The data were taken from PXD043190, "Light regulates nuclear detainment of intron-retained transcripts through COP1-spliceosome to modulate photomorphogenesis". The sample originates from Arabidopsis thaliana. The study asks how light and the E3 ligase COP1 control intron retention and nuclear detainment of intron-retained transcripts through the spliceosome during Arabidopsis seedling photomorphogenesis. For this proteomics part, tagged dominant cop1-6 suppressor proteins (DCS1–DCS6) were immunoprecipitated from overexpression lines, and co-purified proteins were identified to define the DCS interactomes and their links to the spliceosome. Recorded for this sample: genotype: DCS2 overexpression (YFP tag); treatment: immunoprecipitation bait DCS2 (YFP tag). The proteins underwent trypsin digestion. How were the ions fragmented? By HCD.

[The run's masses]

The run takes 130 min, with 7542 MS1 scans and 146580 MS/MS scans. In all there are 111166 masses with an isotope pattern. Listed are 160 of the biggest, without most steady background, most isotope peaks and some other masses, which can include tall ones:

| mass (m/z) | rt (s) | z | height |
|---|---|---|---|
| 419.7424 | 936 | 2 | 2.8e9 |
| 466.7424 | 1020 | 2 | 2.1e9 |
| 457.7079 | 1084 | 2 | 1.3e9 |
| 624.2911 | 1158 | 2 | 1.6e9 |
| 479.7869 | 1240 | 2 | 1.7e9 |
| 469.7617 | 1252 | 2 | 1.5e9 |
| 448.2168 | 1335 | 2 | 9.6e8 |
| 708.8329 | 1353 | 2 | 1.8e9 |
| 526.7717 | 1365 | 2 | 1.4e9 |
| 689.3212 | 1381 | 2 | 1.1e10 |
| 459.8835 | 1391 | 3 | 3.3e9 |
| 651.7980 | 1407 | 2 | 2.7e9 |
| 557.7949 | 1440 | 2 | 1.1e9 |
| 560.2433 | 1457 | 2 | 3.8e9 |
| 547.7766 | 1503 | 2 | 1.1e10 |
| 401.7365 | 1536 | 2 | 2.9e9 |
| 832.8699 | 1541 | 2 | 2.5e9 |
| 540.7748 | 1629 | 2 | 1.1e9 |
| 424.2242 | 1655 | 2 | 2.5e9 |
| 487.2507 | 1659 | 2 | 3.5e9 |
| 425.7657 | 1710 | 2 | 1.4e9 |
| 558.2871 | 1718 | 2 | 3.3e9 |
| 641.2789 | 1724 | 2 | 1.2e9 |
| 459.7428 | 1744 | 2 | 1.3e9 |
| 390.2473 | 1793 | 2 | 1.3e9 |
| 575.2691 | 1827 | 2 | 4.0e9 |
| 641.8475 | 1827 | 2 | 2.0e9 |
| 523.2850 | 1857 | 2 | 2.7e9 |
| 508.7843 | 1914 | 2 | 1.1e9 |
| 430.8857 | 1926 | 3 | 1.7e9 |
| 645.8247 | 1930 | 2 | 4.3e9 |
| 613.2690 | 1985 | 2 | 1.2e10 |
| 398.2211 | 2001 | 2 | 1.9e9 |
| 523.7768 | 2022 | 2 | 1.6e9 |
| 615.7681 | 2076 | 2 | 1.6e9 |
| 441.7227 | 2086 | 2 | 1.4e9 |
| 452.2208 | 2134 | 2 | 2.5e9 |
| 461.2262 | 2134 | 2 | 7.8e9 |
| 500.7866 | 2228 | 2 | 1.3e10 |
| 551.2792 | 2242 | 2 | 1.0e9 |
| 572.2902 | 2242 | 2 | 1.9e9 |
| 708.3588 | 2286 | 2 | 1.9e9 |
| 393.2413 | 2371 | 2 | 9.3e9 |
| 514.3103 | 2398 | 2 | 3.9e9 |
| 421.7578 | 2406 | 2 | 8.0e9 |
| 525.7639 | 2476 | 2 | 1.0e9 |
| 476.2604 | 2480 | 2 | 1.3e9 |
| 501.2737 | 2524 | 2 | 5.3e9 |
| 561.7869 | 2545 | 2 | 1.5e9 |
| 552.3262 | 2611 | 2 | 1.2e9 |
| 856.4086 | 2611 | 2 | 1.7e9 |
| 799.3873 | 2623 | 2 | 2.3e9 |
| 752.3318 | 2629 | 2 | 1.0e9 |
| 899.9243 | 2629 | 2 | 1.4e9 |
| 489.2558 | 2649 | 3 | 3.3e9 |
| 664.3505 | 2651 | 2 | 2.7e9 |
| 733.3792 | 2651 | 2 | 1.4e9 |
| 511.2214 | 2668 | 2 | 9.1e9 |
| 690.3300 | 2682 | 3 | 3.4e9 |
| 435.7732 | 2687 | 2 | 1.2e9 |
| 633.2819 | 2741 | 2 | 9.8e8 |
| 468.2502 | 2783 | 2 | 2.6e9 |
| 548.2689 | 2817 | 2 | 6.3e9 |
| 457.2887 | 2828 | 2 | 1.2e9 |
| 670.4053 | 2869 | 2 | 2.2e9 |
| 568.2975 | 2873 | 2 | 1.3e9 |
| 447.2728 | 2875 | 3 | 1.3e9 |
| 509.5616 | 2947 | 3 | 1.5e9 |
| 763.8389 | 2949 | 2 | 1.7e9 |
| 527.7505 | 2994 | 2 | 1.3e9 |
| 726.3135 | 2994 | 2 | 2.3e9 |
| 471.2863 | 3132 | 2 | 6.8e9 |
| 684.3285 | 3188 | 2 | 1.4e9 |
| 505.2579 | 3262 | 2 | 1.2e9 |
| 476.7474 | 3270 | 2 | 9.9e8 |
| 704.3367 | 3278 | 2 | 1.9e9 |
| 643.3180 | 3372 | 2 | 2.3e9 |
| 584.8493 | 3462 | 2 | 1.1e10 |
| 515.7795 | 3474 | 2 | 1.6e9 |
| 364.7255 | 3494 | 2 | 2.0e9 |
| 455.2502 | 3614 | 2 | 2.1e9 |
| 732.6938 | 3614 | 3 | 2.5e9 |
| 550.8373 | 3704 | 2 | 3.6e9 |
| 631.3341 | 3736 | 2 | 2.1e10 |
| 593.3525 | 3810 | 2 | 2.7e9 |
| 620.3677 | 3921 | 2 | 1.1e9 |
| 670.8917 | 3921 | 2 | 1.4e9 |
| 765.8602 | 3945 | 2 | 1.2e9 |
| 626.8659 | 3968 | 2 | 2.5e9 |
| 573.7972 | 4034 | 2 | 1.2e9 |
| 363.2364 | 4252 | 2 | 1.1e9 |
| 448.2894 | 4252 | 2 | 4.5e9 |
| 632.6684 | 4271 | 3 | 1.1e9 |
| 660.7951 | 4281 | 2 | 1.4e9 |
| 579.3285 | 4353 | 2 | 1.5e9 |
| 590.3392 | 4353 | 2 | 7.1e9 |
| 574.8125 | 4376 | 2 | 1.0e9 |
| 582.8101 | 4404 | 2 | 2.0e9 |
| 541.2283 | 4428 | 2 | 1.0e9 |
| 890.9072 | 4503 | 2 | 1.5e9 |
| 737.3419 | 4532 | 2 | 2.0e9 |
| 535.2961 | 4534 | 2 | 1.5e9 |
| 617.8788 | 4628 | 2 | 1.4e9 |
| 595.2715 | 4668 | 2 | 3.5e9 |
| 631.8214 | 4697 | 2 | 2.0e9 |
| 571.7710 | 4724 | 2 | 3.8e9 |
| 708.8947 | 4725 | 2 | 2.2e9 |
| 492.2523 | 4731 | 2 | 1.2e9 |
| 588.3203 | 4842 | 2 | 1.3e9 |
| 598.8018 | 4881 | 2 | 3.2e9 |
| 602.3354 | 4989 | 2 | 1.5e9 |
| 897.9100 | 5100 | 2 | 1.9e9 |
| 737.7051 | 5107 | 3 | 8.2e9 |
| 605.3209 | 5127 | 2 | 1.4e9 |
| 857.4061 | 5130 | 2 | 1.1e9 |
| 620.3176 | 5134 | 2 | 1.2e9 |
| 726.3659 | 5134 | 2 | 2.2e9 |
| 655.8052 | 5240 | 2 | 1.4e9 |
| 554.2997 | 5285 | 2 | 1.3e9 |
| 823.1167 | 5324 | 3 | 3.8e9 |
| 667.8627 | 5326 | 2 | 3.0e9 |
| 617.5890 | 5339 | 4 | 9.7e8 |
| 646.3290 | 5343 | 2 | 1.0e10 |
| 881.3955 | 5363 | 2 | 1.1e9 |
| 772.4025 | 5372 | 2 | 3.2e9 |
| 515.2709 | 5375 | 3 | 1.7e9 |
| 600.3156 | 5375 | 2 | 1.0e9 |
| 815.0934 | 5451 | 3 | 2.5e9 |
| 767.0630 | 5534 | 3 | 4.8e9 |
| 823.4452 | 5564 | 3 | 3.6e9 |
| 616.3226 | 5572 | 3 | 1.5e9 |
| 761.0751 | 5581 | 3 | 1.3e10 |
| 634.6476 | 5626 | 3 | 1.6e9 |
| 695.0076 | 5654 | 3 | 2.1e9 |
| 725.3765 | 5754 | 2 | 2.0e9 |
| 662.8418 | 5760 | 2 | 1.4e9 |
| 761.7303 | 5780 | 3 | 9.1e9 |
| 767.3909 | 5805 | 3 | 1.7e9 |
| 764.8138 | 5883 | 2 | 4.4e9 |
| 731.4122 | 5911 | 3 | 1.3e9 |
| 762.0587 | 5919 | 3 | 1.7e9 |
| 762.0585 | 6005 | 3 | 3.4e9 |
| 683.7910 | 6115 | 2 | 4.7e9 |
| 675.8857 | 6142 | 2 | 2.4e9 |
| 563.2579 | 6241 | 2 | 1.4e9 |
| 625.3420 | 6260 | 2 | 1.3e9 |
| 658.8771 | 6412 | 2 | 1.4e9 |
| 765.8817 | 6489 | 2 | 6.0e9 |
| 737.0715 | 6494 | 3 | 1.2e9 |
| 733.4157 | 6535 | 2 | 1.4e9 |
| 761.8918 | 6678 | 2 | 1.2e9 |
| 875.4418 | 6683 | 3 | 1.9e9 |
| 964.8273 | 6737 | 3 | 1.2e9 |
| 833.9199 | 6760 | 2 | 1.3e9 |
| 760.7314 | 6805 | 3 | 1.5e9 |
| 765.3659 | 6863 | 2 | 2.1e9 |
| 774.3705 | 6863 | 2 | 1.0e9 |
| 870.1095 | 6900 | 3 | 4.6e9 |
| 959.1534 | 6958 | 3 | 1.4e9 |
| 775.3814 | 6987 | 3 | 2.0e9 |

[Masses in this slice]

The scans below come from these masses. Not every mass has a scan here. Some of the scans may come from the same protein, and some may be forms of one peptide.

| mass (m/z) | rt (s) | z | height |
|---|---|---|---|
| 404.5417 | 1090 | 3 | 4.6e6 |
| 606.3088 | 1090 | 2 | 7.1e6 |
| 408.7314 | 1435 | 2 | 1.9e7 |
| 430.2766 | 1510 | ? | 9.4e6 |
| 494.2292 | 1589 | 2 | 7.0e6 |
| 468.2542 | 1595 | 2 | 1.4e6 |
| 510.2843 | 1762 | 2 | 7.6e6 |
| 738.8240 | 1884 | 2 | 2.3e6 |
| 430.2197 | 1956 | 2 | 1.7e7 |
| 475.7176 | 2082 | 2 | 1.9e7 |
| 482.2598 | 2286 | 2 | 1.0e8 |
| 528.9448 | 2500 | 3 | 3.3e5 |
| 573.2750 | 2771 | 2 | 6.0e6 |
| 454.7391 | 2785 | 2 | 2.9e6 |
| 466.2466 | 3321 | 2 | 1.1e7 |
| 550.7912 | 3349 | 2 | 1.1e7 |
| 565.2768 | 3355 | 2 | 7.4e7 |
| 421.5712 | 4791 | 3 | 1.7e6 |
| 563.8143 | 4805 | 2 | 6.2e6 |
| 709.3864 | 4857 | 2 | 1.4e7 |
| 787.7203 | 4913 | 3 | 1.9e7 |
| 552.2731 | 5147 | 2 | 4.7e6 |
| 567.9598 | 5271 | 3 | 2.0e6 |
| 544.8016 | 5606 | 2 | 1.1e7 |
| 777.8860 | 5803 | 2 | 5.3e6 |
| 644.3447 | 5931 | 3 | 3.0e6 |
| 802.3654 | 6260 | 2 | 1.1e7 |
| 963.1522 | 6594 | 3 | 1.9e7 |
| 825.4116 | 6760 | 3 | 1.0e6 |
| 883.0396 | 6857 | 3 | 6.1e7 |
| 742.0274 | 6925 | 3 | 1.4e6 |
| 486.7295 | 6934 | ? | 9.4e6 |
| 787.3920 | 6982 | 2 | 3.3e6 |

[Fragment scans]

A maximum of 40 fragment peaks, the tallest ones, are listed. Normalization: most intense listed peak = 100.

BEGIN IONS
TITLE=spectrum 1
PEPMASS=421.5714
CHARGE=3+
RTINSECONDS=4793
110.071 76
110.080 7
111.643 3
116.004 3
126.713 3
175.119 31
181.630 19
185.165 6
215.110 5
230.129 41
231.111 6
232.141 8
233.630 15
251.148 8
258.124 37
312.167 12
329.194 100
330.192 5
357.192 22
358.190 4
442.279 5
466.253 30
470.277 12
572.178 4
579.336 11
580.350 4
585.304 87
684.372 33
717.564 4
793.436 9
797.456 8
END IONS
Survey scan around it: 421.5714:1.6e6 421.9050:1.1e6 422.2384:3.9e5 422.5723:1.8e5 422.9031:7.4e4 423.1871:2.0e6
Labelled peaks:
y1 +R: 175.12
y2 +G: 232.14
y3 +P: 329.19
y4 +H: 466.25
y4++: 233.63
y5 +L: 579.34
b5: 585.30
b6 +V: 684.37
b7 +L: 797.46
y3-NH3: 312.17
b2-H2O: 258.12
b3-H2O: 357.19
b4-H2O: 470.28
int. LH: 251.15
Imm-H: 110.07
Interpretation: QFVID[Dehydrated]VLHPGR
Estimated confidence: uncertain

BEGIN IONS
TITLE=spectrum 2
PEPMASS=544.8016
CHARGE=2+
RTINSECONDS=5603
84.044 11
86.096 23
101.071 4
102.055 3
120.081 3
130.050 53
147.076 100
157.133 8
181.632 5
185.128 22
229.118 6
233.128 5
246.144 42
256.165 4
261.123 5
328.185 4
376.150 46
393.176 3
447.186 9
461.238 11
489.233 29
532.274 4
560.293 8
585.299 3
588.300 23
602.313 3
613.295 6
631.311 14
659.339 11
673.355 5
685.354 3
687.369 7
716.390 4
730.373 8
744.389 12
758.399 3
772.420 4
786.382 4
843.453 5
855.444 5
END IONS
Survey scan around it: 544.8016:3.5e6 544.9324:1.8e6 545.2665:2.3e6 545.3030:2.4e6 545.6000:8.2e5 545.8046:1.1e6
Labelled peaks:
y1 +Q: 147.08
y2 +V: 246.14
b2 +IA: 185.13
b3 +A: 256.17
b6 +PYD: 631.31
b7 +L: 744.39
b8 +V: 843.45
y1-NH3: 130.05
y2-NH3: 229.12
y3-NH3: 328.19
b6-H2O: 613.30
a2: 157.13
int. PY-CO: 233.13
int. PY: 261.12
int. PYD: 376.15
int. APYD: 447.19
int. PYDL: 489.23
int. PYDLV: 588.30
int. PYDLVV: 687.37
Imm-Q-NH3: 84.04
Imm-L/I: 86.10
Imm-Q: 101.07
Interpretation: IAAPYDLVVQ
Estimated confidence: secure

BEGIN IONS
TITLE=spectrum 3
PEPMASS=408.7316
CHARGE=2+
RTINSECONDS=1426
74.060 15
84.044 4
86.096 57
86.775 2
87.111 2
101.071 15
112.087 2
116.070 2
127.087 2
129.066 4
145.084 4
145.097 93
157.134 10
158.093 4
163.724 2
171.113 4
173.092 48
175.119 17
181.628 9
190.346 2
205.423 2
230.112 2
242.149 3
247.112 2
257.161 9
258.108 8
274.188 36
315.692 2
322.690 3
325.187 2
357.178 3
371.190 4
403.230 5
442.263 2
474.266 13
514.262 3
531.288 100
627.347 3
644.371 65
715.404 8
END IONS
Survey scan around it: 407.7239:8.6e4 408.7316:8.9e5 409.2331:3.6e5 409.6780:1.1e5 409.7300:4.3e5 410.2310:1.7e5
Labelled peaks:
y1 +R: 175.12
y2 +V: 274.19
y3 +E: 403.23
y4 +A: 474.27
y5 +G: 531.29
y6 +L: 644.37
y6++: 322.69
y7 +A: 715.40
b2 +TA: 173.09
y1-NH3: 158.09
y2-NH3: 257.16
y5-NH3: 514.26
y6-NH3: 627.35
b4-H2O: 325.19
a1: 74.06
a2: 145.10
int. GA-CO: 101.07
int. GA: 129.07
int. LG: 171.11
int. ALG: 242.15
int. GAE: 258.11
int. GAEV: 357.18
int. LGAE: 371.19
Imm-E-H2O: 84.04
Imm-L/I: 86.10
Imm-R-NH3: 112.09
Interpretation: TALGAEVR
Estimated confidence: secure

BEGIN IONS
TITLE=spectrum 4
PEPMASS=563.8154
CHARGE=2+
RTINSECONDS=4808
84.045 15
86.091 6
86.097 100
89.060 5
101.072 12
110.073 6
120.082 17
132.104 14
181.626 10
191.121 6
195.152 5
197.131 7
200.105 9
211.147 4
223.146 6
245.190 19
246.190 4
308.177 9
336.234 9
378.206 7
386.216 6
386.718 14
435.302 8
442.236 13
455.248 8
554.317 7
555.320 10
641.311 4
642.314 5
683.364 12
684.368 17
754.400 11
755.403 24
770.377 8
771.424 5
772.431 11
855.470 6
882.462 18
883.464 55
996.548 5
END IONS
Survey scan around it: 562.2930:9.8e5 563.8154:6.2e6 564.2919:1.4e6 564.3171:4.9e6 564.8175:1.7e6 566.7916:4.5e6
Labelled peaks:
y1 +L: 132.10
y2 +I: 245.19
b3 +IGH: 308.18
b4 +F: 455.25
b5 +V: 554.32
b6 +E: 683.36
b7 +A: 754.40
b8 +Q: 882.46
y5-H2O: 555.32
int. AQ: 200.11
int. EAQI: 442.24
Imm-E-H2O: 84.05
Imm-L/I: 86.10
Imm-Q: 101.07
Imm-H: 110.07
Imm-F: 120.08
Interpretation: IGHFVEAQIL
Estimated confidence: secure

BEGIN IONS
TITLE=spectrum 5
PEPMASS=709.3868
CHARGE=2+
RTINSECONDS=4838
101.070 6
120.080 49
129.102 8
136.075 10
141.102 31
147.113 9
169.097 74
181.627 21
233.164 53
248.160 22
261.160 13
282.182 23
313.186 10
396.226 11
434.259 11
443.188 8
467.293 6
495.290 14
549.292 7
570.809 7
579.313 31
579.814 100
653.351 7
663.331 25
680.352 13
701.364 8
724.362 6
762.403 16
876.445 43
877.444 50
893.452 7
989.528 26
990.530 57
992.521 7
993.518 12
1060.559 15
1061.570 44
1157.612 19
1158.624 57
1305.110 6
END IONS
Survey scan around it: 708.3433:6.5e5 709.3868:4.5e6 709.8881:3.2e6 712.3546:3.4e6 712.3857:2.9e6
Labelled peaks:
y1 +K: 147.11
y2 +T: 248.16
y4 +SV: 434.26
y5 +D: 549.29
y6 +N: 663.33
y7 +V: 762.40
y8 +N: 876.45
y9 +I: 989.53
y10 +A: 1060.56
y11 +P: 1157.61
y11++: 579.31
b2 +LF: 261.16
y1-H2O: 129.10
y11-NH3++: 570.81
a2: 233.16
int. PAI: 282.18
int. PAIN: 396.23
int. NVND: 443.19
int. PAINV: 495.29
Imm-F: 120.08
Interpretation: LFPAINVNDSVTK
Estimated confidence: secure

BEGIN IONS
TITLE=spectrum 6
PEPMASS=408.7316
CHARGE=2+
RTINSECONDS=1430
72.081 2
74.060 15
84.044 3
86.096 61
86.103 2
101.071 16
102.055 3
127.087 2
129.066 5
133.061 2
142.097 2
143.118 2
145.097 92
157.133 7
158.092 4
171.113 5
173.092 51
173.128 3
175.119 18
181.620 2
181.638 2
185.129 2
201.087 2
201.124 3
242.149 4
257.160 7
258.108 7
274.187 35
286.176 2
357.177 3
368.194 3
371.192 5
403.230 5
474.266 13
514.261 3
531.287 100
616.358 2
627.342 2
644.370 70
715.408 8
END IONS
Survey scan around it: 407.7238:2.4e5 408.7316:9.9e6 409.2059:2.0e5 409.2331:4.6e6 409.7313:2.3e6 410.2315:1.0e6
The same precursor as scan 3 and at about the same time. Shared peaks include scan 3's b2, y1, y2, y3, y4, y5, y6 and y7.
Labelled peaks:
y1 +R: 175.12
y2 +V: 274.19
y3 +E: 403.23
y4 +A: 474.27
y5 +G: 531.29
y6 +L: 644.37
y7 +A: 715.41
b2 +TA: 173.09
b3 +L: 286.18
y1-NH3: 158.09
y2-NH3: 257.16
y5-NH3: 514.26
y6-NH3: 627.34
a1: 74.06
a2: 145.10
int. GA-CO: 101.07
int. GA: 129.07
int. LG-CO: 143.12
int. AL-CO: 157.13
int. LG: 171.11
int. AL: 185.13
int. AE: 201.09
int. ALG: 242.15
int. GAE: 258.11
int. GAEV: 357.18
int. LGAE: 371.19
Imm-V: 72.08
Imm-E-H2O: 84.04
Imm-L/I: 86.10
Imm-E: 102.06
Interpretation: TALGAEVR
Estimated confidence: secure

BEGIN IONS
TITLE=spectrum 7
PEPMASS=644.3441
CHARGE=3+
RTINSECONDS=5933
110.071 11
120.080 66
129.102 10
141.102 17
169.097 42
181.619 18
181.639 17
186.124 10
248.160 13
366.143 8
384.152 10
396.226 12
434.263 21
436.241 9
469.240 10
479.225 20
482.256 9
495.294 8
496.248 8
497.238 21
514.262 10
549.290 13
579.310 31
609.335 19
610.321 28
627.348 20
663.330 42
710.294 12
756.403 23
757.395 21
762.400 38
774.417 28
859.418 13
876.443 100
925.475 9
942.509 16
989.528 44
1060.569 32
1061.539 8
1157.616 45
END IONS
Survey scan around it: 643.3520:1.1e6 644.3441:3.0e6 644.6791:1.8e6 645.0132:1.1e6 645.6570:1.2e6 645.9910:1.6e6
Compared with scan 5, this peptide measures about 513.25 Da heavier. Recurring here: scan 5's y5, y6, y7, y8, y9, y10, y11 and y11++. Shifted by that mass: scan 5's b2 to 774.42 (b7 here).
Labelled peaks:
y2 +TK: 248.16
y4 +SV: 434.26
y5 +D: 549.29
y6 +N: 663.33
y7 +V: 762.40
y8 +N: 876.44
y9 +I: 989.53
y10 +A: 1060.57
y11 +P: 1157.62
y11++: 579.31
b5: 514.26
b6 +L: 627.35
b7 +F: 774.42
b9 +PA: 942.51
y1-H2O: 129.10
y8-NH3: 859.42
b4-NH3: 384.15
b5-H2O: 496.25
b5-NH3: 497.24
b6-H2O: 609.34
b6-NH3: 610.32
b7-H2O: 756.40
b7-NH3: 757.40
b9-NH3: 925.48
int. PA-CO: 141.10
int. PA: 169.10
int. PAIN: 396.23
int. PAINV: 495.29
Imm-F: 120.08
Interpretation: QNGTLLFPAINVNDSVTK
Estimated confidence: secure

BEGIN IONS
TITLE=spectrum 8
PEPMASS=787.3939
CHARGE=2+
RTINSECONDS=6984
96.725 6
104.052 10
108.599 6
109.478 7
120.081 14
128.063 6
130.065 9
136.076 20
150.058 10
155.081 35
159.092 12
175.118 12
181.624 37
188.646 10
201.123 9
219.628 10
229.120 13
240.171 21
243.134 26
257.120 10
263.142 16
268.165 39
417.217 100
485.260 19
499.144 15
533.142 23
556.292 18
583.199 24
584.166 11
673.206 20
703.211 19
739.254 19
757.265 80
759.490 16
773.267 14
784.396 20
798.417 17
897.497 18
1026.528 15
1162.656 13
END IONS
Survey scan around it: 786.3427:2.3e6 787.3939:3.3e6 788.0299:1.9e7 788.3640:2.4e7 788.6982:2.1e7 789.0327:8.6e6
Labelled peaks:
y1 +M: 150.06
y2 +L: 263.14
y4 +PG: 417.22
b2 +LE: 243.13
b4 +LE: 485.26
b7 +LAE: 798.42
b8 +V: 897.50
b9 +E: 1026.53
int. PGL: 268.17
Imm-M: 104.05
Interpretation: LELELAEVEMPGLM
Estimated confidence: secure

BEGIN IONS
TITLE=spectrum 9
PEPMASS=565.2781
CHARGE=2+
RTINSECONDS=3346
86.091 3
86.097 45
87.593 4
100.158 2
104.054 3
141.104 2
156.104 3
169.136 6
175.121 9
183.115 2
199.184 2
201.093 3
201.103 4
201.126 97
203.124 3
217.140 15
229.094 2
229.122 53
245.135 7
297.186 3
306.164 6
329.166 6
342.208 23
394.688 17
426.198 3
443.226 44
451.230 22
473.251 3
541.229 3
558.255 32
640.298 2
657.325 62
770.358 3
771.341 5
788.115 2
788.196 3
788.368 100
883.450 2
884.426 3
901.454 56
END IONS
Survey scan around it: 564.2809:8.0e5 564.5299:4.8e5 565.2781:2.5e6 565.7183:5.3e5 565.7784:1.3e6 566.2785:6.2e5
Labelled peaks:
y1 +R: 175.12
y2 +M: 306.16
y3 +H: 443.23
y4 +D: 558.26
y5 +V: 657.33
y5++: 329.17
y6 +M: 788.37
y6++: 394.69
y7 +I: 901.45
y7++: 451.23
b2 +DI: 229.12
b3 +I: 342.21
b4 +M: 473.25
y3-NH3: 426.20
y4-NH3: 541.23
y5-NH3: 640.30
y6-H2O: 770.36
y6-NH3: 771.34
y7-H2O: 883.45
y7-NH3: 884.43
a2: 201.13
int. IM-CO: 217.14
int. IM: 245.14
Imm-L/I: 86.10
Imm-M: 104.05
Interpretation: DIIMVDHMR
Estimated confidence: secure

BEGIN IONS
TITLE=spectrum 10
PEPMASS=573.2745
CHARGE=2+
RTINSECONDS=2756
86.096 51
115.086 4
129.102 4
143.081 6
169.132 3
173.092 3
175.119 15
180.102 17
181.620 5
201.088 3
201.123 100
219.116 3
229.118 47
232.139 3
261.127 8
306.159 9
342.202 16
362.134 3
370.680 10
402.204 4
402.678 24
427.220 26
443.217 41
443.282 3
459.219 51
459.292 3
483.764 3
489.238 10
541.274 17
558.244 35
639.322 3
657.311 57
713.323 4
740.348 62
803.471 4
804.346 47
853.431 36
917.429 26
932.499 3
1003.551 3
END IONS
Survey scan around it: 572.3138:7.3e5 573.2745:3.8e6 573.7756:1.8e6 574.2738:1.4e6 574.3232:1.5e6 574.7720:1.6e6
Against scan 9, this peptide measures about 15.99 Da heavier. The peaks in common include that scan's b2, b3, y1, y2, y3, y4 and y5. Shifted by that mass, divided by the ion's charge: that scan's b4 to 489.24, y6 to 804.35, y6++ to 402.68, y7 to 917.43, y7++ to 459.22.
Labelled peaks:
y1 +R: 175.12
y2 +M: 306.16
y3 +H: 443.22
y4 +D: 558.24
y5 +V: 657.31
y6 +M[Oxidation]: 804.35
y6++: 402.68
y7 +I: 917.43
y7++: 459.22
b2 +DI: 229.12
b3 +I: 342.20
b4 +M[Oxidation]: 489.24
y6-CH4SO: 740.35
y6-CH4SO++: 370.68
y7-CH4SO: 853.43
y7-CH4SO++: 427.22
a2: 201.12
precursor-CH4SO++: 541.27
int. IM[Oxidation]: 261.13
int. M[Oxidation]VD: 362.13
Imm-L/I: 86.10
Interpretation: DIIM[Oxidation]VDHMR
Estimated confidence: secure

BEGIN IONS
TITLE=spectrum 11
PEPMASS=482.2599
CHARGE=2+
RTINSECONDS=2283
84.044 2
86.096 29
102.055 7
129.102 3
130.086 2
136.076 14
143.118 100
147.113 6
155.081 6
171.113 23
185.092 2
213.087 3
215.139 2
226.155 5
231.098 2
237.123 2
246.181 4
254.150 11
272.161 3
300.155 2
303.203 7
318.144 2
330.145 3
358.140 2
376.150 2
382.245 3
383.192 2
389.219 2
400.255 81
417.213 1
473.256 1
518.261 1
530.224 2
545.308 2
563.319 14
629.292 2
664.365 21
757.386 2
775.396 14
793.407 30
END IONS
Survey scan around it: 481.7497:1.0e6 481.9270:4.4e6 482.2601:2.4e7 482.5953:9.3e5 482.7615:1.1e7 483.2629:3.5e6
Labelled peaks:
y1 +K: 147.11
y2 +V: 246.18
y3 +G: 303.20
y4 +P: 400.26
y5 +Y: 563.32
y6 +T: 664.37
y7 +E: 793.41
b2 +GL: 171.11
b3 +E: 300.16
y1-H2O: 129.10
y1-NH3: 130.09
y4-H2O: 382.25
y7-H2O: 775.40
b4-H2O: 383.19
a2: 143.12
a3: 272.16
precursor-H2O++: 473.26
int. PG: 155.08
int. ET-H2O: 213.09
int. ET: 231.10
int. PGV: 254.15
int. YPG: 318.14
int. YPGV: 417.21
Imm-E-H2O: 84.04
Imm-L/I: 86.10
Imm-E: 102.06
Imm-Y: 136.08
Interpretation: GLETYPGVK
Estimated confidence: secure

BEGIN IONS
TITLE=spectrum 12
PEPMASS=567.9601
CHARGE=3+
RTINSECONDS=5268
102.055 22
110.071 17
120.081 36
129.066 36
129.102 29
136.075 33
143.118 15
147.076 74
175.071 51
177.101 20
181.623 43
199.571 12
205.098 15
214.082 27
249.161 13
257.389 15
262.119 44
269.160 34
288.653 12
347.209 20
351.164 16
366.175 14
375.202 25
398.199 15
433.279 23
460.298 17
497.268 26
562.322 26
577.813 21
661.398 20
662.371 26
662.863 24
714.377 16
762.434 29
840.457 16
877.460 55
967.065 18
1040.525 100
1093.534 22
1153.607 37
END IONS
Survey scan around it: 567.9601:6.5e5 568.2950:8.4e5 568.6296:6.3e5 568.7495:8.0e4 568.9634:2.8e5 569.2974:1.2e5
Labelled peaks:
y4: 433.28
y5 +E: 562.32
y7 +TV: 762.43
y8 +D: 877.46
y9 +Y: 1040.53
y10 +I: 1153.61
y12++ +GL: 662.37
b2 +SS: 175.07
y1-H2O: 129.10
b3-H2O: 214.08
a2: 147.08
int. GF-CO: 177.10
int. GF: 205.10
int. GFG: 262.12
int. GFGL: 375.20
Imm-E: 102.06
Imm-F: 120.08
Imm-Y: 136.08
Interpretation: SSGFGLIYDTVESAKK
Estimated confidence: secure

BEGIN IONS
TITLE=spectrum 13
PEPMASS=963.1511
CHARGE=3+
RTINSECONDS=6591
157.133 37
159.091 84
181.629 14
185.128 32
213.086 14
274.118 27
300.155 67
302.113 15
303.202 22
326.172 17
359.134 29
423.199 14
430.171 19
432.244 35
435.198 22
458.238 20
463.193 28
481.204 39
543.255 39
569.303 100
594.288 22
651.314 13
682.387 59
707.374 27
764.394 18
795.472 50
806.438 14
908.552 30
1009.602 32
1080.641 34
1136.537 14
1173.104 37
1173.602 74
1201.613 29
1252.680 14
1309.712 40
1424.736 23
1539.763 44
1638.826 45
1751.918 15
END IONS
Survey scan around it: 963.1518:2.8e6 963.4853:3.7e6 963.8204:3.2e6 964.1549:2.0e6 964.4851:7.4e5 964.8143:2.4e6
Labelled peaks:
y3 +GVK: 303.20
y4 +E: 432.24
y5 +H: 569.30
y6 +I: 682.39
y7 +L: 795.47
y8 +L: 908.55
y9 +T: 1009.60
y10 +A: 1080.64
y12 +GD: 1252.68
y13 +G: 1309.71
y14 +D: 1424.74
y15 +D: 1539.76
y16 +V: 1638.83
y17 +I: 1751.92
y24++: 1173.10
y25++ +G: 1201.61
b2 +AL: 185.13
b3 +D: 300.16
b5 +WG: 543.26
b12: 1136.54
a2: 157.13
int. PD: 213.09
int. DW-CO: 274.12
int. DW: 302.11
int. PDL: 326.17
int. DWG: 359.13
int. HEGV: 423.20
int. PGGGPD: 481.20
Imm-W: 159.09
y24++ M+1: 1173.60
Interpretation: ALDWGPGGGPDLIVDDGGDATLLIHEGVK
Estimated confidence: secure

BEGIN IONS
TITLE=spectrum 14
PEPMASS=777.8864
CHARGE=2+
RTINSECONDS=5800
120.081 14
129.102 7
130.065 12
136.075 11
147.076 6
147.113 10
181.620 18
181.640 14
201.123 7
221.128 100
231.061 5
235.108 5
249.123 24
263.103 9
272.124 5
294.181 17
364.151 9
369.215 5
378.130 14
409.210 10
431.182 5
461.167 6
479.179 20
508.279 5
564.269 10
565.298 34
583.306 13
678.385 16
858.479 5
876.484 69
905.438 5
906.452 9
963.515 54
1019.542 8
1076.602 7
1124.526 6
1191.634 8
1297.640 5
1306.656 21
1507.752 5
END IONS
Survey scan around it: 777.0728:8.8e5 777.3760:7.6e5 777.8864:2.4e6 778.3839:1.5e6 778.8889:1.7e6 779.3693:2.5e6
Labelled peaks:
y1 +K: 147.11
y2 +F: 294.18
y3 +D: 409.21
y4 +V: 508.28
y5 +G: 565.30
y6 +I: 678.39
y8 +PT: 876.48
y9 +S: 963.52
y10 +L: 1076.60
y11 +D: 1191.63
y12 +D: 1306.66
b2 +TF: 249.12
b3 +D: 364.15
b4 +D: 479.18
y1-H2O: 129.10
y8-H2O: 858.48
b4-H2O: 461.17
a2: 221.13
int. LS: 201.12
int. DD: 231.06
int. FD-CO: 235.11
int. FD: 263.10
int. GVD: 272.12
int. PTIG: 369.22
int. FDD: 378.13
int. PTIGVD: 583.31
Imm-F: 120.08
Interpretation: TFDDLSPTIGVDFK
Estimated confidence: secure

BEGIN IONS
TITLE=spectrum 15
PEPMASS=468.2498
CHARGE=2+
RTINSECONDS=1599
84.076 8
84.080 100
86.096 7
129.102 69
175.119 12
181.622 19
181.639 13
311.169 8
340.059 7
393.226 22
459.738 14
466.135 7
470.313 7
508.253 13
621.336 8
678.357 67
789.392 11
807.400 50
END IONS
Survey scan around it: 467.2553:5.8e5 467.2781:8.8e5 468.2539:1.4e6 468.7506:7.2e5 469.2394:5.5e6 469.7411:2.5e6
Labelled peaks:
y1 +R: 175.12
y3 +FA: 393.23
y4 +D: 508.25
y5 +I: 621.34
y5++: 311.17
y6 +G: 678.36
y7 +E: 807.40
y7-H2O: 789.39
precursor-NH3++: 459.74
Imm-K-NH3: 84.08
Imm-L/I: 86.10
Interpretation: KEGIDFAR
Estimated confidence: secure

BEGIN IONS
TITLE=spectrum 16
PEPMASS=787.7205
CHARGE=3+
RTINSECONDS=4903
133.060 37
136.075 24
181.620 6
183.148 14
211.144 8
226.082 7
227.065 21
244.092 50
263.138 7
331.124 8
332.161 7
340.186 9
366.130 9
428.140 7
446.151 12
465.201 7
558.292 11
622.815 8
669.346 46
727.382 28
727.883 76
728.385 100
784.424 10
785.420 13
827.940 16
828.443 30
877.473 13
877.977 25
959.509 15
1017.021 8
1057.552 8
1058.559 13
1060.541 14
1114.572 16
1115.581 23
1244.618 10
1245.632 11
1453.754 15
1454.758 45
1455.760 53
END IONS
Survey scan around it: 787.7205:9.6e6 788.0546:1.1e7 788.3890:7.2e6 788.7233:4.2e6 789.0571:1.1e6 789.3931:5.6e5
Labelled peaks:
y5: 669.35
y8 +PYK: 1057.55
y9 +G: 1114.57
y12 +PIE: 1453.75
y12++: 727.38
b2 +DQ: 244.09
b3 +S: 331.12
b4 +D: 446.15
b2-H2O: 226.08
b2-NH3: 227.07
b4-H2O: 428.14
int. PIE: 340.19
int. SDY: 366.13
Imm-Y: 136.08
Interpretation: DQSDYVSIPIEGPYKPPHYR
Estimated confidence: probable

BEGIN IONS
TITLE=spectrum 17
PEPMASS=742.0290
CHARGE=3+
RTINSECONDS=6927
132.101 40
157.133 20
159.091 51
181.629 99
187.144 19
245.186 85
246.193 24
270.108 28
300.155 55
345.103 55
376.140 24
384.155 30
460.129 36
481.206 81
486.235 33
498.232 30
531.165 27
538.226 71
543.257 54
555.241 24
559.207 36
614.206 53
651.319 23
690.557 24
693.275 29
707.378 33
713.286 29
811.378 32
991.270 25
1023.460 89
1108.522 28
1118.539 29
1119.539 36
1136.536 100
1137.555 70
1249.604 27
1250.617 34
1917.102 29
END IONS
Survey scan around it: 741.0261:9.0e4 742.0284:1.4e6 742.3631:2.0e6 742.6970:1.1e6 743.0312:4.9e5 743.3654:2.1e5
Relative to scan 13, this peptide measures about 663.37 Da lighter. Shared peaks include that scan's b3, b5 and b12. Moved by the same mass: that scan's y7 to 132.10 (y1 here), y8 to 245.19 (y2 here).
Labelled peaks:
y1 +L: 132.10
y2 +L: 245.19
b3 +ALD: 300.16
b4 +W: 486.24
b5 +G: 543.26
b9: 811.38
b11 +PD: 1023.46
b12 +L: 1136.54
a2: 157.13
int. GPD: 270.11
int. DDGG: 345.10
int. PGGGPD: 481.21
Imm-W: 159.09
Interpretation: ALDWGPGGGPDLIVDDGGDATLL
Estimated confidence: probable

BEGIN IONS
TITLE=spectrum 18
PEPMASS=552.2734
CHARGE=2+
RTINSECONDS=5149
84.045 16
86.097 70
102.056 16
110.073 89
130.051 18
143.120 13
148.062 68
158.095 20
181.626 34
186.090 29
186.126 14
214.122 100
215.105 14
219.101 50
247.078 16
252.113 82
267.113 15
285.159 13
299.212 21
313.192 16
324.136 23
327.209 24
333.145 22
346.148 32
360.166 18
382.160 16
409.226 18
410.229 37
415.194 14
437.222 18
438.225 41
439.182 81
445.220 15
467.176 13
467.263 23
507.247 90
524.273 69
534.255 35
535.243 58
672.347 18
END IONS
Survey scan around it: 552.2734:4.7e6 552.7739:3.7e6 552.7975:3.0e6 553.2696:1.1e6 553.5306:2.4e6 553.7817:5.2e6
Labelled peaks:
y1 +E: 148.06
y2 +A: 219.10
y3 +N: 333.15
b3 +GGV: 214.12
b4 +I: 327.21
b7 +MDV: 672.35
y1-H2O: 130.05
a3: 186.13
a4: 299.21
int. VNA: 285.16
int. VVN: 313.19
int. MDV: 346.15
int. IMD: 360.17
int. MDVV: 445.22
Imm-E-H2O: 84.05
Imm-L/I: 86.10
Imm-E: 102.06
Interpretation: GGVIMDVVNAE
Estimated confidence: secure

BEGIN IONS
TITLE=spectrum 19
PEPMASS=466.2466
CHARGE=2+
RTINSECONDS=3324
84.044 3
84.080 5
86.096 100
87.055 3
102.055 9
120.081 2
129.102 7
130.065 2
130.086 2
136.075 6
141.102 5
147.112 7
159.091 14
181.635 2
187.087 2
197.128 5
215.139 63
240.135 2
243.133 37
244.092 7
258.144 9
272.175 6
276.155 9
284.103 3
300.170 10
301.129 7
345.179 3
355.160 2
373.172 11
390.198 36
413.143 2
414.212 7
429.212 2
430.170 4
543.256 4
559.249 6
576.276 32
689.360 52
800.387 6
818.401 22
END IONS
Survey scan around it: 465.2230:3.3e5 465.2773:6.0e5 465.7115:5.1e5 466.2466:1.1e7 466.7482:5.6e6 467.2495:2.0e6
Labelled peaks:
y1 +K: 147.11
y2 +E: 276.16
y3 +N: 390.20
y4 +W: 576.28
y5 +L: 689.36
y6 +E: 818.40
b2 +LE: 243.13
y1-H2O: 129.10
y1-NH3: 130.09
y2-H2O: 258.14
y3-NH3: 373.17
y4-NH3: 559.25
y6-H2O: 800.39
a2: 215.14
int. NE: 244.09
int. LW-CO: 272.18
int. LW: 300.17
int. WN: 301.13
int. LWN: 414.21
int. ELW: 429.21
int. WNE: 430.17
int. ELWN: 543.26
Imm-E-H2O: 84.04
Imm-K-NH3: 84.08
Imm-L/I: 86.10
Imm-N: 87.06
Imm-E: 102.06
Imm-W: 159.09
Interpretation: LELWNEK
Estimated confidence: secure

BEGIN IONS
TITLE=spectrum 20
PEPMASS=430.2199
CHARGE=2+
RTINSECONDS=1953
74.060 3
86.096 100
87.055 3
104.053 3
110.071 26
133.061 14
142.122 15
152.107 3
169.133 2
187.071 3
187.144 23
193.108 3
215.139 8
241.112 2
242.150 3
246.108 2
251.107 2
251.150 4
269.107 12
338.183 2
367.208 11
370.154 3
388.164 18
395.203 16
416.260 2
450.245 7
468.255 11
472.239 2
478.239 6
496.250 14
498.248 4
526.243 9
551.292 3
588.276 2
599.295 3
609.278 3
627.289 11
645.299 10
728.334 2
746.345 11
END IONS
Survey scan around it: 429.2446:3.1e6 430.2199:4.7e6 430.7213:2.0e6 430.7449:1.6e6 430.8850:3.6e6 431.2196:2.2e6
Labelled peaks:
y2 +MT: 251.11
y3 +H: 388.16
y5 +SL: 588.28
y6 +G: 645.30
y7 +T: 746.35
b2 +IT: 215.14
y3-H2O: 370.15
y6-H2O: 627.29
y7-H2O: 728.33
a2: 187.14
int. HM-CO: 241.11
int. TGS: 246.11
int. LH: 251.15
int. HM: 269.11
int. SLH: 338.18
int. GSLH: 395.20
Imm-T: 74.06
Imm-L/I: 86.10
Imm-M: 104.05
Imm-H: 110.07
Interpretation: ITGSLHMT
Estimated confidence: secure

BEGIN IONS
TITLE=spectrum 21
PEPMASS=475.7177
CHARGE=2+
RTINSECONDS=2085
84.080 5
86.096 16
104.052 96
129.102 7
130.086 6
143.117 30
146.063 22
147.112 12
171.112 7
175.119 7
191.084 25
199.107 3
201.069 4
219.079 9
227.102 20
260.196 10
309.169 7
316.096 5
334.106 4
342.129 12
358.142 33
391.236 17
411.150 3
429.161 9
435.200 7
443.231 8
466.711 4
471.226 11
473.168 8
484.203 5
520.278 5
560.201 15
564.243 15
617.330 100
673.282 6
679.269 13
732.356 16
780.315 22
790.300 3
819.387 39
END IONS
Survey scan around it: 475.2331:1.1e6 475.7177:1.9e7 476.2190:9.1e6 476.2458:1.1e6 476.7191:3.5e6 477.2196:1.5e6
Labelled peaks:
y1 +K: 147.11
y2 +I: 260.20
y3 +M: 391.24
y4 +E: 520.28
y5 +P: 617.33
y5++: 309.17
y6 +D: 732.36
y7 +S: 819.39
b2 +MS: 219.08
b3 +D: 334.11
b5 +PE: 560.20
y1-H2O: 129.10
y1-NH3: 130.09
b2-H2O: 201.07
b3-H2O: 316.10
a2: 191.08
precursor-H2O++: 466.71
int. PE-CO: 199.11
int. PE: 227.10
int. DPE: 342.13
int. PEM: 358.14
int. SDPE: 429.16
int. PEMI: 471.23
int. DPEM: 473.17
Imm-K-NH3: 84.08
Imm-L/I: 86.10
Imm-M: 104.05
Interpretation: MSDPEMIK
Estimated confidence: secure

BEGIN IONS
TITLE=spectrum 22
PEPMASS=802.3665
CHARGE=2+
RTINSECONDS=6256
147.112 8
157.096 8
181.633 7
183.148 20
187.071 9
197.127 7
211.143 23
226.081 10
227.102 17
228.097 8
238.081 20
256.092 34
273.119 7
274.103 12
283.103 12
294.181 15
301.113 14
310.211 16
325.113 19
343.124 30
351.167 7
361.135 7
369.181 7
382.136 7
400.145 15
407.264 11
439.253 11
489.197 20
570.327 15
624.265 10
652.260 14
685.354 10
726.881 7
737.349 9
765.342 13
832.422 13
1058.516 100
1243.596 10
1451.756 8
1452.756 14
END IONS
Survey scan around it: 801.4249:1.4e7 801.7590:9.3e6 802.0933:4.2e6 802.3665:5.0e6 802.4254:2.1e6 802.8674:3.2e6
Labelled peaks:
y1 +K: 147.11
y2 +F: 294.18
y3 +L: 407.26
y4 +Y: 570.33
y5 +D: 685.35
y6 +F: 832.42
y8 +PE: 1058.52
y10 +GQ: 1243.60
b2 +[Acetyl]-GS: 187.07
b3 +S: 274.10
b4 +S: 361.14
b3-H2O: 256.09
b4-H2O: 343.12
b5-H2O: 400.15
int. PE: 227.10
int. SGQ: 273.12
int. PEFD: 489.20
int. PEFDY: 652.26
int. PEFDYL: 765.34
Interpretation: [Acetyl]-GSSSGQPEFDYLFK
Estimated confidence: secure

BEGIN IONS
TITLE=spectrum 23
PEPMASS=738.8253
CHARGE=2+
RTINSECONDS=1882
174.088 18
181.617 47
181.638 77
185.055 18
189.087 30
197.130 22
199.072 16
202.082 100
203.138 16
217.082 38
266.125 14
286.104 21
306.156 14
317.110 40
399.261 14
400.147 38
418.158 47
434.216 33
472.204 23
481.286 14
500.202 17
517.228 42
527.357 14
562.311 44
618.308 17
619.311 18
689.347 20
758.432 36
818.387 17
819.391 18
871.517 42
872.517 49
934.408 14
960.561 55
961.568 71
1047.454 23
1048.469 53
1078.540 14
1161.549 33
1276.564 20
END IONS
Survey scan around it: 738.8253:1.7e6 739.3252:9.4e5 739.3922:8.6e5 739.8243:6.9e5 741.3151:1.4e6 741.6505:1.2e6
Labelled peaks:
y6: 618.31
y7 +A: 689.35
y8 +E: 818.39
y10 +ND: 1047.45
b2 +NS: 202.08
b3 +D: 317.11
b2-NH3: 185.06
a2: 174.09
int. INDE: 472.20
Interpretation: NSDINDEAGGDEIK
Estimated confidence: probable

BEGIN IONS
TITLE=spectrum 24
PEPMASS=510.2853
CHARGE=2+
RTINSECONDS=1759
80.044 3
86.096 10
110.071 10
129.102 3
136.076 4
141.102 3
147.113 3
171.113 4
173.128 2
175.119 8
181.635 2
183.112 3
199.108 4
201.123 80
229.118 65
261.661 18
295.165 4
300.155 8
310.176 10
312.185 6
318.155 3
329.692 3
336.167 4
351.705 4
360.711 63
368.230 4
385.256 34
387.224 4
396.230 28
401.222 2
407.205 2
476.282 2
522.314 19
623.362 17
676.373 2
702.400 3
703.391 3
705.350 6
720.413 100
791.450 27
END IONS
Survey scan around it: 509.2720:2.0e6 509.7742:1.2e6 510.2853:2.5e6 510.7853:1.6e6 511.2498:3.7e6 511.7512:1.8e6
Labelled peaks:
y1 +R: 175.12
y3 +PI: 385.26
y4 +H: 522.31
y4++: 261.66
y5 +T: 623.36
y5++: 312.19
y6 +P: 720.41
y6++: 360.71
y7 +A: 791.45
y7++: 396.23
b2 +DL: 229.12
b3 +A: 300.16
y3-NH3: 368.23
y6-H2O: 702.40
y6-NH3: 703.39
y6-H2O++: 351.71
y7-H2O++: 387.22
a2: 201.12
int. PT-CO: 171.11
int. PT: 199.11
int. PTH-H2O: 318.16
int. PTH: 336.17
int. APTH: 407.21
Imm-L/I: 86.10
Imm-H: 110.07
Interpretation: DLAPTHPIR
Estimated confidence: secure

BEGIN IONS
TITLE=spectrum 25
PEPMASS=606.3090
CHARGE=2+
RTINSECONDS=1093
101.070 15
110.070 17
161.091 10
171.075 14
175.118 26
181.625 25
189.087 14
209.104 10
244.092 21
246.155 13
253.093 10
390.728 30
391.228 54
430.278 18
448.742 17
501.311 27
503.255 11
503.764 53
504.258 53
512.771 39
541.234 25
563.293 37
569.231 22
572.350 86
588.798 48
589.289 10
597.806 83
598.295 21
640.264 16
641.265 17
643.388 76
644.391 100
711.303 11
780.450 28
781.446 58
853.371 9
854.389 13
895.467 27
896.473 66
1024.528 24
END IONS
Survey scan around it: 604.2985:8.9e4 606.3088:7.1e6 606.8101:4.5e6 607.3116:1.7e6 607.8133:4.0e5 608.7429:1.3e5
Labelled peaks:
y1 +R: 175.12
y2 +A: 246.16
y4 +AI: 430.28
y5 +A: 501.31
y6 +A: 572.35
y7 +A: 643.39
y8 +H: 780.45
y8++: 390.73
y9 +D: 895.47
b2 +ST: 189.09
b5 +QDH: 569.23
b6 +A: 640.26
b7 +A: 711.30
b9 +AA: 853.37
y10-H2O++: 503.26
y10-NH3++: 503.76
b2-H2O: 171.08
a2: 161.09
a5: 541.23
precursor-NH3++: 597.81
int. HA: 209.10
int. QD: 244.09
int. DH: 253.09
Imm-Q: 101.07
Imm-H: 110.07
Interpretation: STQDHAAAAIAR
Estimated confidence: secure

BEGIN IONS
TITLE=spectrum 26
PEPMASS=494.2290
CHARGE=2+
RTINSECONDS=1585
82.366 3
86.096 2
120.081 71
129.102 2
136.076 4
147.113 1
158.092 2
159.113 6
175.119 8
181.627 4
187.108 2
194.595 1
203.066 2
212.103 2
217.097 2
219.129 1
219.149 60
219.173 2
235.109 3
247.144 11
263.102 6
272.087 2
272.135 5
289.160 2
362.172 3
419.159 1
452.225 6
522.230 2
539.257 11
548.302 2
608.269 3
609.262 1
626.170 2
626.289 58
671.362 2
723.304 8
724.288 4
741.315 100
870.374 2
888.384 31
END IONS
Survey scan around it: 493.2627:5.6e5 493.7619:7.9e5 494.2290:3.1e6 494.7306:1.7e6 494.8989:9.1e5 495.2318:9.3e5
Labelled peaks:
y1 +R: 175.12
y2 +N: 289.16
y3 +Y: 452.23
y4 +S: 539.26
y5 +S: 626.29
y6 +D: 741.32
y7 +F: 888.38
b2 +VF: 247.14
b3 +D: 362.17
y1-NH3: 158.09
y2-NH3: 272.14
y4-NH3: 522.23
y5-NH3: 609.26
y6-H2O: 723.30
y6-NH3: 724.29
y7-H2O: 870.37
a2: 219.15
int. DS: 203.07
int. FD-CO: 235.11
int. FD: 263.10
Imm-F: 120.08
Imm-Y: 136.08
Interpretation: VFDSSYNR
Estimated confidence: secure

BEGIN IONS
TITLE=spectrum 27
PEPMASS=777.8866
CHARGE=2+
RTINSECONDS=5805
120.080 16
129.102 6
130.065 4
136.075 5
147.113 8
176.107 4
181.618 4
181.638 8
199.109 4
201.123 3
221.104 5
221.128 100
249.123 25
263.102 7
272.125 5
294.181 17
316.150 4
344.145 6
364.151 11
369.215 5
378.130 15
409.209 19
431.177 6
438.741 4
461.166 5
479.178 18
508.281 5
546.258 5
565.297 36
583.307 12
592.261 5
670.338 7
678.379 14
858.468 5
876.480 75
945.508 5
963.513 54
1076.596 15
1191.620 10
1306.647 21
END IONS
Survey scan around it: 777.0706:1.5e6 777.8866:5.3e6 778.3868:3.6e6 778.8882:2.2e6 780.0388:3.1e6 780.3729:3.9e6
The same precursor as scan 14 and at about the same time. Recurring here: scan 14's y4, y5, y6, y8, y9, y10, y11 and y12.
Labelled peaks:
y1 +K: 147.11
y2 +F: 294.18
y3 +D: 409.21
y4 +V: 508.28
y5 +G: 565.30
y6 +I: 678.38
y8 +PT: 876.48
y8++: 438.74
y9 +S: 963.51
y10 +L: 1076.60
y11 +D: 1191.62
y12 +D: 1306.65
b2 +TF: 249.12
b3 +D: 364.15
b4 +D: 479.18
b5 +L: 592.26
y1-H2O: 129.10
y8-H2O: 858.47
y9-H2O: 945.51
b4-H2O: 461.17
a2: 221.13
int. PT: 199.11
int. LS: 201.12
int. FD: 263.10
int. GVD: 272.13
int. DLS: 316.15
int. DDL: 344.15
int. PTIG: 369.22
int. FDD: 378.13
int. DDLS: 431.18
int. PTIGVD: 583.31
Imm-F: 120.08
Interpretation: TFDDLSPTIGVDFK
Estimated confidence: secure

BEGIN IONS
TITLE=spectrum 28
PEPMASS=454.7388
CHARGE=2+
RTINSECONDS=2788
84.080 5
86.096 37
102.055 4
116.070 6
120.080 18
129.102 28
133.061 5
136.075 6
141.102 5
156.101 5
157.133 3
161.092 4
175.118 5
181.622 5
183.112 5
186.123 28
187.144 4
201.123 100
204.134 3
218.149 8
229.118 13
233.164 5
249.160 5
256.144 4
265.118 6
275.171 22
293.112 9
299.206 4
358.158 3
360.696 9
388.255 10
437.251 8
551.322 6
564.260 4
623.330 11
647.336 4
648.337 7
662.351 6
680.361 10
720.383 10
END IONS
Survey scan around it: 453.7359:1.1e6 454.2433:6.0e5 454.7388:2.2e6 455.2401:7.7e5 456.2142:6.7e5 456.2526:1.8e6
Labelled peaks:
y2 +KA: 218.15
y3 +G: 275.17
y4 +I: 388.26
y5 +Y: 551.32
y6 +E: 680.36
b2 +DI: 229.12
b3 +E: 358.16
y6-H2O: 662.35
a2: 201.12
int. GK: 186.12
int. EY-CO: 265.12
int. EY: 293.11
int. IGK: 299.21
Imm-K-NH3: 84.08
Imm-L/I: 86.10
Imm-E: 102.06
Imm-Y: 136.08
Interpretation: DIEYIGKA
Estimated confidence: secure

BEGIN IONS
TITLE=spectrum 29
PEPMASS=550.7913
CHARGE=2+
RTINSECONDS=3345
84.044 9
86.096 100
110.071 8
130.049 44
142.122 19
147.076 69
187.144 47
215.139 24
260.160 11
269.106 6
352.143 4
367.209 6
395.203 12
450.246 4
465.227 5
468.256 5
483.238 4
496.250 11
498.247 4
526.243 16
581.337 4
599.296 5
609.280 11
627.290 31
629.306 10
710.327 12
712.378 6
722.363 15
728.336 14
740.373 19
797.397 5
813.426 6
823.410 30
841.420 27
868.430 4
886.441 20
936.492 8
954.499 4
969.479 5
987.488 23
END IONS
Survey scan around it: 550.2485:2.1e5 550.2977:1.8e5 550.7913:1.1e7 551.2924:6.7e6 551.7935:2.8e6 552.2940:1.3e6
Against scan 20, this peptide measures about 241.14 Da heavier. The peaks in common include scan 20's b2. Shifted by that mass: that scan's y3 to 629.31 (y5 here), y6 to 886.44 (y8 here), y7 to 987.49 (y9 here).
Labelled peaks:
y1 +Q: 147.08
y2 +I: 260.16
y5 +HMT: 629.31
y8 +GSL: 886.44
y9 +T: 987.49
b2 +IT: 215.14
b7: 740.37
b8 +T: 841.42
b9 +I: 954.50
y1-NH3: 130.05
y8-H2O: 868.43
y9-H2O: 969.48
b7-H2O: 722.36
b8-H2O: 823.41
b9-H2O: 936.49
a2: 187.14
a7: 712.38
a8: 813.43
int. HM: 269.11
int. GSLH: 395.20
int. LHMT: 483.24
Imm-Q-NH3: 84.04
Imm-L/I: 86.10
Imm-H: 110.07
Interpretation: ITGSLHMTIQ
Estimated confidence: secure

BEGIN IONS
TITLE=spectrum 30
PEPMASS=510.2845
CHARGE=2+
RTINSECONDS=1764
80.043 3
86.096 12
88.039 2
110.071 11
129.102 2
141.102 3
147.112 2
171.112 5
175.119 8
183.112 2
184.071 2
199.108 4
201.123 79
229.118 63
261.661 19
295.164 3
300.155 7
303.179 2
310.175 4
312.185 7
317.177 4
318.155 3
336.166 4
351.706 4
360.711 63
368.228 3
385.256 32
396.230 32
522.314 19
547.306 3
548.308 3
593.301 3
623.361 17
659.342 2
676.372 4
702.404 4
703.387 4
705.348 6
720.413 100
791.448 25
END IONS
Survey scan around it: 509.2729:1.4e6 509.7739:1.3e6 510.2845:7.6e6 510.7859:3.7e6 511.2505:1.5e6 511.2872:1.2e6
Same precursor as scan 24 and at about the same time. The peaks in common include scan 24's y4, y4++, y5, y5++, y6, y6++, y7 and y7++.
Labelled peaks:
y1 +R: 175.12
y3 +PI: 385.26
y4 +H: 522.31
y4++: 261.66
y5 +T: 623.36
y5++: 312.19
y6 +P: 720.41
y6++: 360.71
y7 +A: 791.45
y7++: 396.23
b2 +DL: 229.12
b3 +A: 300.16
y3-NH3: 368.23
y5-H2O++: 303.18
y6-H2O: 702.40
y6-NH3: 703.39
y6-H2O++: 351.71
a1: 88.04
a2: 201.12
int. PT-CO: 171.11
int. PT: 199.11
int. PTH-H2O: 318.16
int. PTH: 336.17
Imm-L/I: 86.10
Imm-H: 110.07
Interpretation: DLAPTHPIR
Estimated confidence: secure

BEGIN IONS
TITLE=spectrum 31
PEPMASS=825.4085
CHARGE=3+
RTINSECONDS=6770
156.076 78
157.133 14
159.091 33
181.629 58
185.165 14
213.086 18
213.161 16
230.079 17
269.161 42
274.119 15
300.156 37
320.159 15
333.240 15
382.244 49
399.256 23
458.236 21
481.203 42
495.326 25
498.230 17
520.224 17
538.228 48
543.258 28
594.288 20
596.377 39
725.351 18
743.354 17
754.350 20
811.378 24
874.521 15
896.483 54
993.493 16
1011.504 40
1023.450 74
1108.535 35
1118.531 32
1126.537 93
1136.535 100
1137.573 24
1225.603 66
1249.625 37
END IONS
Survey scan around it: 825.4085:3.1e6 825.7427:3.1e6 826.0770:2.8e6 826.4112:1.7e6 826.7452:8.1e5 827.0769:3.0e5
Relative to scan 17, the neutral mass is about 250.14 Da heavier. Shared peaks include that scan's b3, b5, b9, b11 and b12. Moved by the same mass: that scan's y1 to 382.24 (y3 here), y2 to 495.33 (y4 here).
Labelled peaks:
y1 +H: 156.08
y2 +I: 269.16
y3 +L: 382.24
y4 +L: 495.33
y5 +T: 596.38
y9: 896.48
y10 +D: 1011.50
y11 +D: 1126.54
y12 +V: 1225.60
b3 +ALD: 300.16
b5 +WG: 543.26
b8 +PGG: 754.35
b9 +G: 811.38
b11 +PD: 1023.45
b12 +L: 1136.54
b13 +I: 1249.63
y10-H2O: 993.49
y11-H2O: 1108.54
b12-H2O: 1118.53
a2: 157.13
int. IV-CO: 185.17
int. PD: 213.09
int. IV: 213.16
int. DGG: 230.08
int. PGGGPD: 481.20
Imm-W: 159.09
Interpretation: ALDWGPGGGPDLIVDDGGDATLLIH
Estimated confidence: secure

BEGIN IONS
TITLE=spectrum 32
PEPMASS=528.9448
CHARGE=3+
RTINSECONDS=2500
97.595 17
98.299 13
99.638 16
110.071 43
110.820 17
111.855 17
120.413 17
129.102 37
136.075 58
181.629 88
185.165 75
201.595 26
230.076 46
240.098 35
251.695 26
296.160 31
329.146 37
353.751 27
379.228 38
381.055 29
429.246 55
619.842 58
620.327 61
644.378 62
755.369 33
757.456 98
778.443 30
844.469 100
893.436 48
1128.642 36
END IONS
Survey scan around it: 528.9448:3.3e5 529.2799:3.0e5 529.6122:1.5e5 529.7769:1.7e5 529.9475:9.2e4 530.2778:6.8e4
Labelled peaks:
y4: 429.25
y6 +SK: 644.38
y7 +L: 757.46
y7++: 379.23
y10 +EEI: 1128.64
b2 +ND: 230.08
b3 +V: 329.15
y1-H2O: 129.10
y11-H2O++: 619.84
y11-NH3++: 620.33
Interpretation: NDVQEEILSKPQGK
Estimated confidence: probable

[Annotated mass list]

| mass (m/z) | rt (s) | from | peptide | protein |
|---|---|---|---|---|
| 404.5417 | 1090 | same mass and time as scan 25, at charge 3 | STQDHAAAAIAR | SAHH1 (or a close relative) |
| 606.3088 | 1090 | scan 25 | STQDHAAAAIAR | SAHH1 (or a close relative) |
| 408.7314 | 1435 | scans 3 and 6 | TALGAEVR | SAHH1 (or a close relative) |
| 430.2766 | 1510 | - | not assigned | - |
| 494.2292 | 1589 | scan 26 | VFDSSYNR | FKBP13 |
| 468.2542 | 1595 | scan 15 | KEGIDFAR | RABC1 |
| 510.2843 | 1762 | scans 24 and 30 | DLAPTHPIR | GRF7 (or a close relative) |
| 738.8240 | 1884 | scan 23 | NSDINDEAGGDEIK | GRF7 |
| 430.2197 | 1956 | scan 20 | ITGSLHMT | SAHH1 (or a close relative) |
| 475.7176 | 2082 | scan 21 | MSDPEMIK | PDX11 |
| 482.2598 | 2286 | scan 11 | GLETYPGVK | SAHH1 (or a close relative) |
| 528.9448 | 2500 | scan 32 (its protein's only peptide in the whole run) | NDVQEEILSKPQGK | Synergin gamma C-terminal domain-containing protein (F4HYL8) (rests on one peptide) |
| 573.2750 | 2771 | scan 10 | DIIM[Oxidation]VDHMR | SAHH1 (or a close relative) |
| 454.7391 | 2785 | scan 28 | DIEYIGKA | FKBP13 |
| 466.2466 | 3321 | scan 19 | LELWNEK | SAHH1 (or a close relative) |
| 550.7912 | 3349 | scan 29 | ITGSLHMTIQ | SAHH1 (or a close relative) |
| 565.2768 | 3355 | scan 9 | DIIMVDHMR | SAHH1 (or a close relative) |
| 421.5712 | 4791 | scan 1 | QFVID[Dehydrated]VLHPGR (uncertain) | RPS24A (or a close relative), if the peptide is right |
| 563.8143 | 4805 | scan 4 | IGHFVEAQIL | PDX11 (or a close relative) |
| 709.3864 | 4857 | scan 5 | LFPAINVNDSVTK | SAHH1 (or a close relative) |
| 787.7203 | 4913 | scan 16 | DQSDYVSIPIEGPYKPPHYR | SAHH1 |
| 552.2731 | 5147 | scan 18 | GGVIMDVVNAE | PDX11 (or a close relative) |
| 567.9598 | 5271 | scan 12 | SSGFGLIYDTVESAKK | RPS24A |
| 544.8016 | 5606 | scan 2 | IAAPYDLVVQ | PDX11 |
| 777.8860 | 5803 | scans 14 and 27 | TFDDLSPTIGVDFK | RABC1 |
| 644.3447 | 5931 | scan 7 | QNGTLLFPAINVNDSVTK | SAHH1 |
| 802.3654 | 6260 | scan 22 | [Acetyl]-GSSSGQPEFDYLFK | RABC1 |
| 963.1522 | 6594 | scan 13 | ALDWGPGGGPDLIVDDGGDATLLIHEGVK | SAHH1 (or a close relative) |
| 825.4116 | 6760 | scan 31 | ALDWGPGGGPDLIVDDGGDATLLIH | SAHH1 (or a close relative) |
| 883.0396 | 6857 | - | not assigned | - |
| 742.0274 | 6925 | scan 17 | ALDWGPGGGPDLIVDDGGDATLL | SAHH1 (or a close relative) |
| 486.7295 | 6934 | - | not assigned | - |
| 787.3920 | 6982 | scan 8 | LELELAEVEMPGLM | SAHH1 |

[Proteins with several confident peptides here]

- Scans 2, 4, 18 and 21: 4 peptides of Pyridoxal 5'-phosphate synthase subunit PDX1.1 (PDX11, O80448). These scans cover residues 36-46, 78-85, 101-110 and 206-215 of its 309 residues. 2 of the peptides could also come from a close relative.
- Scans 3, 5, 6, 7, 8, 9, 10, 11, 13, 16, 17, 19, 20, 25, 29 and 31: 14 peptides of Adenosylhomocysteinase 1 (SAHH1, O23255). These scans cover residues 27-40, 57-66, 75-82, 90-101, 124-152, 218-235, 329-337, 359-367, 421-427 and 465-484 of its 485 residues. 11 of the peptides could also come from a close relative.
- Scans 14, 15, 22 and 27: 3 peptides of Ras-related protein RABC1 (RABC1, O23657). These scans cover residues 2-15, 37-50 and 140-147 of its 212 residues.
- Scans 23, 24 and 30: 2 peptides of 14-3-3-like protein GF14 nu (GRF7, Q96300). These scans cover residues 165-173 and 235-248 of its 265 residues. 1 of the peptides could also come from a close relative.
- Scans 26 and 28: 2 peptides of Peptidyl-prolyl cis-trans isomerase FKBP13, chloroplastic (FKBP13, Q9SCY2). These scans cover residues 125-132 and 201-208 of its 208 residues.